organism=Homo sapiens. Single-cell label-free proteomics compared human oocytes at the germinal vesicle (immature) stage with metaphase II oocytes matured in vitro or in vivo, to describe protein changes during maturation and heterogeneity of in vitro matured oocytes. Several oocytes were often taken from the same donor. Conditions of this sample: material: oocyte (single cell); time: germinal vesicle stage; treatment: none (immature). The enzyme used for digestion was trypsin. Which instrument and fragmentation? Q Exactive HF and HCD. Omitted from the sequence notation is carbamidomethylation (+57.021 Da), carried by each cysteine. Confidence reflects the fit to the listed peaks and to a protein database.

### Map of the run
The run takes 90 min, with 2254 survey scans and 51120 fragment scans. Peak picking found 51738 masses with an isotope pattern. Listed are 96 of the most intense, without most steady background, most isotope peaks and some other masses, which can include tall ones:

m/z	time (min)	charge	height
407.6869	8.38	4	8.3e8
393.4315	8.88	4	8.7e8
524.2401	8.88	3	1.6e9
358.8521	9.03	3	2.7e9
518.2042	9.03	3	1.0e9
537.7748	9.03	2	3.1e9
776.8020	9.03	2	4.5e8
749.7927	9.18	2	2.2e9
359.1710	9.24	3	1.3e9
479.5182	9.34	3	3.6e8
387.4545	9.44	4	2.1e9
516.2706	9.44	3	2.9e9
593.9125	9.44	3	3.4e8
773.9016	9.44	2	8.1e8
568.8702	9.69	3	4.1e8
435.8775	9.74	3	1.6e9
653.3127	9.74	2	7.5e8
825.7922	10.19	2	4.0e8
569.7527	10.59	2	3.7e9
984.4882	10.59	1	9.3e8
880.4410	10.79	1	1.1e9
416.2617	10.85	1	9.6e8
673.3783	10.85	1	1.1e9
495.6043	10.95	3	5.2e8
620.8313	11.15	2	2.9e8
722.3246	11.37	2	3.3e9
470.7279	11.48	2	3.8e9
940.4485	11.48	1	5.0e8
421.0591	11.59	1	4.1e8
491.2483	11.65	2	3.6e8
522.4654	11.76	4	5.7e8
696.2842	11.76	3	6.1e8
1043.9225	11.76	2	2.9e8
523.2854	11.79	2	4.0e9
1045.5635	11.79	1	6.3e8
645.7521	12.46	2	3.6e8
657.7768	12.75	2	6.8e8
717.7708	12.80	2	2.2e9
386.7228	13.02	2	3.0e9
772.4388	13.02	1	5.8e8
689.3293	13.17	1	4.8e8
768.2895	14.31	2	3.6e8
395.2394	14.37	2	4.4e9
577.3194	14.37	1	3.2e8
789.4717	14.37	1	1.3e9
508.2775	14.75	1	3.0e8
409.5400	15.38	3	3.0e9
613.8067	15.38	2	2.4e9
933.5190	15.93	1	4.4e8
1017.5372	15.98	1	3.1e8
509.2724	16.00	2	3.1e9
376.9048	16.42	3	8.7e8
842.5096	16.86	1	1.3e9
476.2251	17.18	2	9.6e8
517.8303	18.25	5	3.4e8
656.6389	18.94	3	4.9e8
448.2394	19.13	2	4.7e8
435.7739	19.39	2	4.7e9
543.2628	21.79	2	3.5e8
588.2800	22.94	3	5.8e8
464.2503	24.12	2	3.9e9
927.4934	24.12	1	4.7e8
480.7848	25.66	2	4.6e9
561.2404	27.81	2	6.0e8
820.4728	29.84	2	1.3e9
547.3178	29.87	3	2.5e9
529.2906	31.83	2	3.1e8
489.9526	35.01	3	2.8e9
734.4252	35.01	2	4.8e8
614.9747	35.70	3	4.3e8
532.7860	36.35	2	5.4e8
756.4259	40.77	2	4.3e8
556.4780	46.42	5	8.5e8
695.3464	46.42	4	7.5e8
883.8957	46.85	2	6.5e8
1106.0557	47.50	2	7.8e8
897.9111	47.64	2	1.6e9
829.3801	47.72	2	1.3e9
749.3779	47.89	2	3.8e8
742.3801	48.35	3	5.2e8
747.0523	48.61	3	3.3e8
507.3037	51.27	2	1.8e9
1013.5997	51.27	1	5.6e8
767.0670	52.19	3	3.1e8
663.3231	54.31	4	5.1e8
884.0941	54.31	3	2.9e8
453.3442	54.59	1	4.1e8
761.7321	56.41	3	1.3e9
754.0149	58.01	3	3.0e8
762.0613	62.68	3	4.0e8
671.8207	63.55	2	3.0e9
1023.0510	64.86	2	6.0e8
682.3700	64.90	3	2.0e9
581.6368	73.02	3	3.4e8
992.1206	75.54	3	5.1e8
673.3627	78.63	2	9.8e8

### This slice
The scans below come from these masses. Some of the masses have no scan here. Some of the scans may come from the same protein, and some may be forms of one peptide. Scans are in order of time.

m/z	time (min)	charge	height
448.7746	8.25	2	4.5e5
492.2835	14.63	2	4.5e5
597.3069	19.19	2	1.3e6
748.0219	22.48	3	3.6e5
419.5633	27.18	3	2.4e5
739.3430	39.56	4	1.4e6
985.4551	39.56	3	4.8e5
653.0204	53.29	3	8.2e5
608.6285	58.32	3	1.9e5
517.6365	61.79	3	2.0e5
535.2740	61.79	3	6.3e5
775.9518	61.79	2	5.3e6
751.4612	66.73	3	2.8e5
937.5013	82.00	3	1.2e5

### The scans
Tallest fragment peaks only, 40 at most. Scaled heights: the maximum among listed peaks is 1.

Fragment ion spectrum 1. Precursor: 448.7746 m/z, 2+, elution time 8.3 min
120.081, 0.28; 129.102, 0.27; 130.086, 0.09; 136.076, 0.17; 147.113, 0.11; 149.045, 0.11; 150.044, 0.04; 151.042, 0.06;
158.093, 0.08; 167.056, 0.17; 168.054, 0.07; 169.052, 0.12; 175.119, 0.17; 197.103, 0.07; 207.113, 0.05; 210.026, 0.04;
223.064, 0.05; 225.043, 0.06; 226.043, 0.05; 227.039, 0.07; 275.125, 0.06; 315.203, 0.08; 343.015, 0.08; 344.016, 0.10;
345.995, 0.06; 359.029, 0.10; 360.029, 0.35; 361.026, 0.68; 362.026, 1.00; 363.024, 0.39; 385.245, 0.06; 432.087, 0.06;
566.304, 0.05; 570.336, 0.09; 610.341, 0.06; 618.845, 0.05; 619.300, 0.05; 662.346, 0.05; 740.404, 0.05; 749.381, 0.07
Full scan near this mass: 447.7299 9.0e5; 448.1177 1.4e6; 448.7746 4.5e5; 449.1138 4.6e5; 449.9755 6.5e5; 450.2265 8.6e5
Ions assigned: 175.119 is y1; 570.336 is y6; 158.093 is y1-NH3; 197.103 is b2-NH3
Peptide: GRLPAGAVR
Match confidence: 90%
Source protein: Citron Rho-interacting kinase (CIT, O14578)

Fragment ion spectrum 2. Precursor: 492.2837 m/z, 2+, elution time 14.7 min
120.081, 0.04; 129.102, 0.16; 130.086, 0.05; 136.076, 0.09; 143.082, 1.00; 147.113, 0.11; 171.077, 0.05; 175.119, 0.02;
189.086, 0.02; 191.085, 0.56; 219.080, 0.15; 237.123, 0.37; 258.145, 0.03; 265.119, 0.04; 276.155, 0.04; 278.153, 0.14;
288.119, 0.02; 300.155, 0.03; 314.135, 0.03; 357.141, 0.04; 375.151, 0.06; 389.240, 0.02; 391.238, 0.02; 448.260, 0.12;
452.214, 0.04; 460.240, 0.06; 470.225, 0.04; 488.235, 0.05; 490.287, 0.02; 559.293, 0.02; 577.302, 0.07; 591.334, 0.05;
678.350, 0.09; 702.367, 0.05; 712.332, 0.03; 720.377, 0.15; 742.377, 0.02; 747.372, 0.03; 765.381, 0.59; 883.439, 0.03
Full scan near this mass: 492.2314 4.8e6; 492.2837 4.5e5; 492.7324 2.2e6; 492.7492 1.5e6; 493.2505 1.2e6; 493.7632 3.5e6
Ions assigned: 147.113 is y1; 276.155 is y2; 742.377 is y6; 129.102 is y1-H2O; 130.086 is y1-NH3; 258.145 is y2-H2O; 577.302 is y5-H2O; 120.081 is Imm-F
Peptide: KIFTFAEK
Match confidence: 70%
Source protein: Tyrosine--tRNA ligase, cytoplasmic (YARS1, P54577), if the peptide is right
Looks chimeric with: SMSTEGLMK [z=2] - 219.080 is b2; 278.153 is y2; 391.238 is y3; 448.260 is y4; 678.350 is y6; 765.381 is y7

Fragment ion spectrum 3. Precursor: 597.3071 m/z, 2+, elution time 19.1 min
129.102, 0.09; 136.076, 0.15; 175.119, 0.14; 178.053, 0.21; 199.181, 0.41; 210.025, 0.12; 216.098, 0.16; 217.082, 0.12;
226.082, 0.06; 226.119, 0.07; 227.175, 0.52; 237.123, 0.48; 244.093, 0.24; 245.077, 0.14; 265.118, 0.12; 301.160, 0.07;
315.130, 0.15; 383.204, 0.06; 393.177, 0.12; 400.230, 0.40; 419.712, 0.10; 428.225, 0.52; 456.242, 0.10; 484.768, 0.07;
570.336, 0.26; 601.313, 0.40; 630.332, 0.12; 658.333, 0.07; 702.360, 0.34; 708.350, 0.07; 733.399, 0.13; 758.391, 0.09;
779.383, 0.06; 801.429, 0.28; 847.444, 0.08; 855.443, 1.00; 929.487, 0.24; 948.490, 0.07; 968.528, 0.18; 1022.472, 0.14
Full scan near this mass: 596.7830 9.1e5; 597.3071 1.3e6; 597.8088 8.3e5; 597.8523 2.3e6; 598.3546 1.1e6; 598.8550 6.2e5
Ions assigned: 175.119 is y1; 601.313 is y5; 301.160 is y5++; 702.360 is y6; 801.429 is y7; 929.487 is y8; 265.118 is b2; 393.177 is b3; 456.242 is y8-H2O++; 237.123 is a2; 136.076 is Imm-Y
Peptide: TYQVTPMTPR
Match confidence: 99%
Source protein: Disks large-associated protein 5 (DLGAP5, Q15398)

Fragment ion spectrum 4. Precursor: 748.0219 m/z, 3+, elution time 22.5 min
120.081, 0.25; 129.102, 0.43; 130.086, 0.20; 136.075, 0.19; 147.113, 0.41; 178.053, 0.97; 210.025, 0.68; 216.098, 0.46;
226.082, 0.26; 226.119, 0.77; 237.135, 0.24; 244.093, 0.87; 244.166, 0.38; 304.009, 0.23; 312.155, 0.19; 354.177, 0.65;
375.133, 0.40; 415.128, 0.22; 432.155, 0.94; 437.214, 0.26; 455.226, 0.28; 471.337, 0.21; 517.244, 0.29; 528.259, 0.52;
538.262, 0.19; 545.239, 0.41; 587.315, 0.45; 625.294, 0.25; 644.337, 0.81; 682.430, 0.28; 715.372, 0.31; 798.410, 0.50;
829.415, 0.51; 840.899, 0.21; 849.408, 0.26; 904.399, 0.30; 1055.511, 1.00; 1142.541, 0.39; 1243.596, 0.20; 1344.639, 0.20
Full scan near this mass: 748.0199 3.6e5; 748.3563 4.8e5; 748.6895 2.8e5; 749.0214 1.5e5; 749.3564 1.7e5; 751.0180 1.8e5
Ions assigned: 147.113 is y1; 587.315 is y5; 644.337 is y6; 715.372 is y7; 829.415 is y8; 1055.511 is y10; 528.259 is y10++; 1142.541 is y11; 1243.596 is y12; 1344.639 is y13; 849.408 is y16++; 244.093 is b2; 375.133 is b3; 432.155 is b4; 545.239 is b5; 129.102 is y1-H2O; 130.086 is y1-NH3; 840.899 is y16-NH3++; 226.082 is b2-H2O; 415.128 is b4-NH3; 216.098 is a2; 517.244 is a5; 226.119 is internal PQ; 354.177 is internal PQQ; 455.226 is internal PQQT
Peptide: NEMGIPQQTTSPENAGPQNTK
Match confidence: 99%
Source protein: Disks large-associated protein 5 (DLGAP5, Q15398)

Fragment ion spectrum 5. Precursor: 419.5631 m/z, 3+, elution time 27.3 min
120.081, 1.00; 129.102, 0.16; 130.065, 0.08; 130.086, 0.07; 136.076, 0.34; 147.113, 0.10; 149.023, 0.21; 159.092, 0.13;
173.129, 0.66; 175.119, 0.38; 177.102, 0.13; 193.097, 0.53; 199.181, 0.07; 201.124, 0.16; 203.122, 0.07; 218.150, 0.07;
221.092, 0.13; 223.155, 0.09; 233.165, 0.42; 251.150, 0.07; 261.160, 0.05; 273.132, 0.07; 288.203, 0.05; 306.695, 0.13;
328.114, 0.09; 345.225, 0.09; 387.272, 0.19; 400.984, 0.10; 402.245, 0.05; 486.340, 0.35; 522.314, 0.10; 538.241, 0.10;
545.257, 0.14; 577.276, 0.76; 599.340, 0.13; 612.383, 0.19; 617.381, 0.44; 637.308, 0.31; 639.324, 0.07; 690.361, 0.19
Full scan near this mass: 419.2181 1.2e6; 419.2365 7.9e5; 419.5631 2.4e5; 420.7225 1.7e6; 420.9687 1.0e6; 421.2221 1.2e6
Ions assigned: 147.113 is y1; 218.150 is y2; 545.257 is y5; 273.132 is y5++; 599.340 is b5; 129.102 is y1-H2O; 130.086 is y1-NH3; 201.124 is y2-NH3
Peptide: KLELDIPDDAK
Match confidence: 90%
Source protein: Disks large-associated protein 5 (DLGAP5, Q15398)

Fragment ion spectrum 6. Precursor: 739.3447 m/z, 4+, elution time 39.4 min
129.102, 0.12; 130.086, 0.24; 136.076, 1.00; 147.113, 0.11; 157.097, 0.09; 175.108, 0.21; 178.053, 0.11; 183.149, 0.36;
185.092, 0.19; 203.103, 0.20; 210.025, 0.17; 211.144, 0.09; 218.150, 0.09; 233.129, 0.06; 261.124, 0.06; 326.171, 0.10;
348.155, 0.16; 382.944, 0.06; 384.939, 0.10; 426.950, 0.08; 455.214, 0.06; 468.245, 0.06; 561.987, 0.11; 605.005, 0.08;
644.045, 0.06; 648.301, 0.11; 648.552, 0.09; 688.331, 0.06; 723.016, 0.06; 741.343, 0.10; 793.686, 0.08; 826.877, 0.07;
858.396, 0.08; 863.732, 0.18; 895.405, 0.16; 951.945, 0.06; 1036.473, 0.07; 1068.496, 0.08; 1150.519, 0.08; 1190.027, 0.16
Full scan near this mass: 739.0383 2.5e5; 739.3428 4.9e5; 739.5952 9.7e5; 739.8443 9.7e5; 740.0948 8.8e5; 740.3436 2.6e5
Ions assigned: 147.113 is y1; 218.150 is y2; 468.245 is y4; 688.331 is y6; 1036.473 is y9; 1150.519 is y10; 741.343 is y13++; 826.877 is y15++; 895.405 is y16++; 951.945 is y17++; 1190.027 is y21++; 793.686 is y21+++; 863.732 is y23+++; 203.103 is b2; 129.102 is y1-H2O; 130.086 is y1-NH3; 185.092 is b2-H2O; 348.155 is b3-H2O; 175.108 is a2; 183.149 is internal PI-CO; 211.144 is internal PI; 233.129 is internal YP-CO; 261.124 is internal YP; 326.171 is internal PID; 455.214 is internal PIDE; 136.076 is Imm-Y
Peptide: TTYPIDETMIHNGPPHNSNFGYSYAK
Match confidence: 99%
Source protein: GDP-L-fucose synthase (GFUS, Q13630)

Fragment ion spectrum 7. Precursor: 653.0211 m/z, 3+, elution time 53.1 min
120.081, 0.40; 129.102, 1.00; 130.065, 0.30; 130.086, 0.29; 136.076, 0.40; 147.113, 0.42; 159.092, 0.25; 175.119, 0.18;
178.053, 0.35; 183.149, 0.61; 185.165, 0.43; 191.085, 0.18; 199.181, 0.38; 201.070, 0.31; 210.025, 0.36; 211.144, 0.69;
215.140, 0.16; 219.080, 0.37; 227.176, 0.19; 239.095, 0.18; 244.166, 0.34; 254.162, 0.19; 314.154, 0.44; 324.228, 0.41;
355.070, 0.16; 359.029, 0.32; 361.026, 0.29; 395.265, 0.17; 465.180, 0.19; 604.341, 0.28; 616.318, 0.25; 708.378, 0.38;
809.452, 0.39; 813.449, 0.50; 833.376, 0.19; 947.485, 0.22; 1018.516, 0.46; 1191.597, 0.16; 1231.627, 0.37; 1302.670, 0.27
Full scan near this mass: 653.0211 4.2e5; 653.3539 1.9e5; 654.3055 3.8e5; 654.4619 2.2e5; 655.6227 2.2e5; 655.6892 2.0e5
Ions assigned: 147.113 is y1; 604.341 is y5; 947.485 is y8; 1018.516 is y9; 1231.627 is y12; 616.318 is y12++; 1302.670 is y13; 708.378 is y14++; 813.449 is y16++; 219.080 is b2; 129.102 is y1-H2O; 130.086 is y1-NH3; 201.070 is b2-H2O; 314.154 is b3-H2O; 191.085 is a2; 324.228 is internal LPL; 395.265 is internal PLLA
Peptide: MSLPLLAGGVADDINTNKK
Match confidence: 99%
Source protein: Disks large-associated protein 5 (DLGAP5, Q15398)

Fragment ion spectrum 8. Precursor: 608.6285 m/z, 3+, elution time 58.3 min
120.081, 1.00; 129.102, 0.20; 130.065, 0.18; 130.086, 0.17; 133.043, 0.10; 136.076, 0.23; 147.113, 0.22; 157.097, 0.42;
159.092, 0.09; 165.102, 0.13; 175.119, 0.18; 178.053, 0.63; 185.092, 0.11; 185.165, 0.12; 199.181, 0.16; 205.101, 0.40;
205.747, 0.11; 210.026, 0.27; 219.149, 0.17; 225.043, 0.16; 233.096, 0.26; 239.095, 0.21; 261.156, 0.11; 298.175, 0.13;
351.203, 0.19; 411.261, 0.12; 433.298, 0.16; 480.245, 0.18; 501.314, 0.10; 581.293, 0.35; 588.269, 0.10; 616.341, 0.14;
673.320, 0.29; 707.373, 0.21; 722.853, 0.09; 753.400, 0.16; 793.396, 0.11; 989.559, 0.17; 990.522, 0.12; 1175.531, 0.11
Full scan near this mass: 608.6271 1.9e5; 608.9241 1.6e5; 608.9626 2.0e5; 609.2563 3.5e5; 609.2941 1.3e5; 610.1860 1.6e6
Ions assigned: 175.119 is y1; 501.314 is y4; 616.341 is y5; 753.400 is y6; 1175.531 is y9; 588.269 is y9++; 673.320 is y11++; 722.853 is y12++; 233.096 is b2; 205.101 is a2; 120.081 is Imm-F; 133.043 is Imm-C(cam)
Peptide: TMFVGIDCFHDIVNR
Match confidence: 90%
Source protein: Piwi-like protein 3 (PIWIL3, Q7Z3Z3)

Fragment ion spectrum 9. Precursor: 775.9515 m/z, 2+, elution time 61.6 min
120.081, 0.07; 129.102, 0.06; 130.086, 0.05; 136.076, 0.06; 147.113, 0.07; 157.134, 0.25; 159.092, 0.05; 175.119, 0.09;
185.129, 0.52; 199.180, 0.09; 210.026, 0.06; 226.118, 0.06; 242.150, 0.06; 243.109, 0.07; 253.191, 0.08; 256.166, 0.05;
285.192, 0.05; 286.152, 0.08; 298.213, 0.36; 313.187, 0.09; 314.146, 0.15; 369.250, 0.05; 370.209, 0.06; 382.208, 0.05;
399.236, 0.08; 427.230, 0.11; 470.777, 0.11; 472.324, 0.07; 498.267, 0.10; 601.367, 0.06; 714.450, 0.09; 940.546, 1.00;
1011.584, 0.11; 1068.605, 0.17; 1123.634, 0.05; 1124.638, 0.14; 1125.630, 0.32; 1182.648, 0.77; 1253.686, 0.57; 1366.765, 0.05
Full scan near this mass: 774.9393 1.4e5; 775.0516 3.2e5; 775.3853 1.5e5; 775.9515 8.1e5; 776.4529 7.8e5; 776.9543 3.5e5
Ions assigned: 175.119 is y1; 472.324 is y4; 601.367 is y5; 714.450 is y6; 940.546 is y8; 470.777 is y8++; 1011.584 is y9; 1068.605 is y10; 1125.630 is y11; 1182.648 is y12; 1253.686 is y13; 1366.765 is y14; 185.129 is b2; 298.213 is b3; 369.250 is b4; 157.134 is a2; 226.118 is internal GAP; 242.150 is internal IAG; 243.109 is internal AGGG
Peptide: ALIAGGGAPEIELALR
Match confidence: 99%
Source protein: T-complex protein 1 subunit delta (CCT4, P50991)

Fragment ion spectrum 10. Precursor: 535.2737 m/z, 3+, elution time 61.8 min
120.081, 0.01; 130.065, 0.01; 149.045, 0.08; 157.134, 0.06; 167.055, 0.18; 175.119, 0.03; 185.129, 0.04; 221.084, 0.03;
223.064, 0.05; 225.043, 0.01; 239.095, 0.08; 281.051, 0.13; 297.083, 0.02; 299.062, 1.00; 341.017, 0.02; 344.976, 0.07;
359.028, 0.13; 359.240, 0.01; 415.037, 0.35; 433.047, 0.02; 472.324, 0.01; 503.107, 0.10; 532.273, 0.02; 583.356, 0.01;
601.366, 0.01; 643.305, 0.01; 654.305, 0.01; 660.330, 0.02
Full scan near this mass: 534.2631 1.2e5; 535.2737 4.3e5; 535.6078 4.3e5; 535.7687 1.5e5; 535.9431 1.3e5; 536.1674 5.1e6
Ions assigned: 175.119 is y1; 359.240 is y3; 472.324 is y4; 601.366 is y5; 185.129 is b2; 583.356 is y5-H2O; 157.134 is a2
Peptide: ALIAGGGAPEIELALR with an iron(III) ion in place of three protons (+52.911 Da) (unlocalised)
Match confidence: 40%
Source protein: T-complex protein 1 subunit delta (CCT4, P50991), if the peptide is right

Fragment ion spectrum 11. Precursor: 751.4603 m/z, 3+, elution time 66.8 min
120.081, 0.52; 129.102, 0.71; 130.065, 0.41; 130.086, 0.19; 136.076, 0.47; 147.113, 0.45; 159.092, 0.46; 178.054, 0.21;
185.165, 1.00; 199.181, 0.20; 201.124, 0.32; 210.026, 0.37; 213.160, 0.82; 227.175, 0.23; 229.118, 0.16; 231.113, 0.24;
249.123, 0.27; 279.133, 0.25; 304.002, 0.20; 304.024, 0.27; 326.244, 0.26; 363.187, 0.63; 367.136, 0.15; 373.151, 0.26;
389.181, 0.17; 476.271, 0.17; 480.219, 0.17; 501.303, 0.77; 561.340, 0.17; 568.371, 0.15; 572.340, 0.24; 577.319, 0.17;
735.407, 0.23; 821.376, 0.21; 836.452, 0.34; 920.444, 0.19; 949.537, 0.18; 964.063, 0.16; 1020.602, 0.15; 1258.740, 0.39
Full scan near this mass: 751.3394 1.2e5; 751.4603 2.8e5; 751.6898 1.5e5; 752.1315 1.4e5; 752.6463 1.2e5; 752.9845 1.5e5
Ions assigned: 147.113 is y1; 501.303 is y5; 572.340 is y6; 735.407 is y7; 836.452 is y8; 949.537 is y9; 1258.740 is y12; 964.063 is y18++; 1020.602 is y19++; 213.160 is b2; 326.244 is b3; 568.371 is b5; 129.102 is y1-H2O; 130.086 is y1-NH3; 185.165 is a2; 199.181 is internal IL-CO; 201.124 is internal TV; 227.175 is internal IL; 389.181 is internal YAPG; 136.076 is Imm-Y
Peptide: LVILEIGQKPVILTYAPGTVK
Match confidence: 99%
Source protein: Immunoglobulin superfamily member 10 (IGSF10, Q6WRI0)

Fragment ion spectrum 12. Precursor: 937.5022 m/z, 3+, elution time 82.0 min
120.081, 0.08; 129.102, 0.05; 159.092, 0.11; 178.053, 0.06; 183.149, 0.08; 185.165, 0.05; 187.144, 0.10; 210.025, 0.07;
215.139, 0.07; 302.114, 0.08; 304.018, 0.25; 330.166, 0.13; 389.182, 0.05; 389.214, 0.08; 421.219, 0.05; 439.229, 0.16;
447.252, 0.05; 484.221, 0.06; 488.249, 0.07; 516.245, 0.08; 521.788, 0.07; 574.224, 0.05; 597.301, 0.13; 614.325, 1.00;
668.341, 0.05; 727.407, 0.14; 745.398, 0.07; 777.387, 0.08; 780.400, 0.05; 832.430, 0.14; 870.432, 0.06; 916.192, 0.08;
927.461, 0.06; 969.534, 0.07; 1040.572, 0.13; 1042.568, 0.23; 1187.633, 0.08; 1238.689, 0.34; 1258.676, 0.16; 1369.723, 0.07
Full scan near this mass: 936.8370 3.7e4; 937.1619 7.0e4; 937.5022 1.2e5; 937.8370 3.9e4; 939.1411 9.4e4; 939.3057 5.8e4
Ions assigned: 745.398 is y6; 832.430 is y7; 1042.568 is y9; 521.788 is y9++; 1238.689 is y11; 1369.723 is y12; 439.229 is b4; 780.400 is b7; 447.252 is b8++; 421.219 is b4-H2O; 120.081 is Imm-F
Peptide: HSTIPPFLSSSATLMPVPISPPFTQR isolated at M+2
Match confidence: 90%
Source protein: Immunoglobulin superfamily member 10 (IGSF10, Q6WRI0)

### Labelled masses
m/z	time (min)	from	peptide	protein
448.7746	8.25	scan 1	GRLPAGAVR	CIT
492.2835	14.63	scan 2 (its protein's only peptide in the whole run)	KIFTFAEK (uncertain)	YARS1, if the peptide is right (rests on one peptide)
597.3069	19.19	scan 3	TYQVTPMTPR	DLGAP5
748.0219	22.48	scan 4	NEMGIPQQTTSPENAGPQNTK	DLGAP5
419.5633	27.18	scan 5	KLELDIPDDAK	DLGAP5
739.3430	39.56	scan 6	TTYPIDETMIHNGPPHNSNFGYSYAK	GFUS
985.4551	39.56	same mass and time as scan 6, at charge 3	TTYPIDETMIHNGPPHNSNFGYSYAK	GFUS
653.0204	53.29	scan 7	MSLPLLAGGVADDINTNKK	DLGAP5
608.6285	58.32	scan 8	TMFVGIDCFHDIVNR	PIWIL3
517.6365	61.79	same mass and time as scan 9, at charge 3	ALIAGGGAPEIELALR	CCT4
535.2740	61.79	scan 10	ALIAGGGAPEIELALR plus an iron(III) ion in place of three protons (+52.911 Da), site not determined (only a guess)	CCT4, if the peptide is right
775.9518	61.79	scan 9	ALIAGGGAPEIELALR	CCT4
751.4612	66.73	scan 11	LVILEIGQKPVILTYAPGTVK	IGSF10
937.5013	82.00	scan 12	HSTIPPFLSSSATLMPVPISPPFTQR isolated at M+2	IGSF10

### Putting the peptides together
- Scans 3, 4, 5 and 7: 4 peptides of Disks large-associated protein 5 (DLGAP5, Q15398). These scans cover residues 322-331, 454-464, 652-672 and 724-742 of its 846 residues.
- Scans 11 and 12: 2 peptides of Immunoglobulin superfamily member 10 (IGSF10, Q6WRI0). These scans cover residues 1459-1484 and 2423-2443 of its 2623 residues.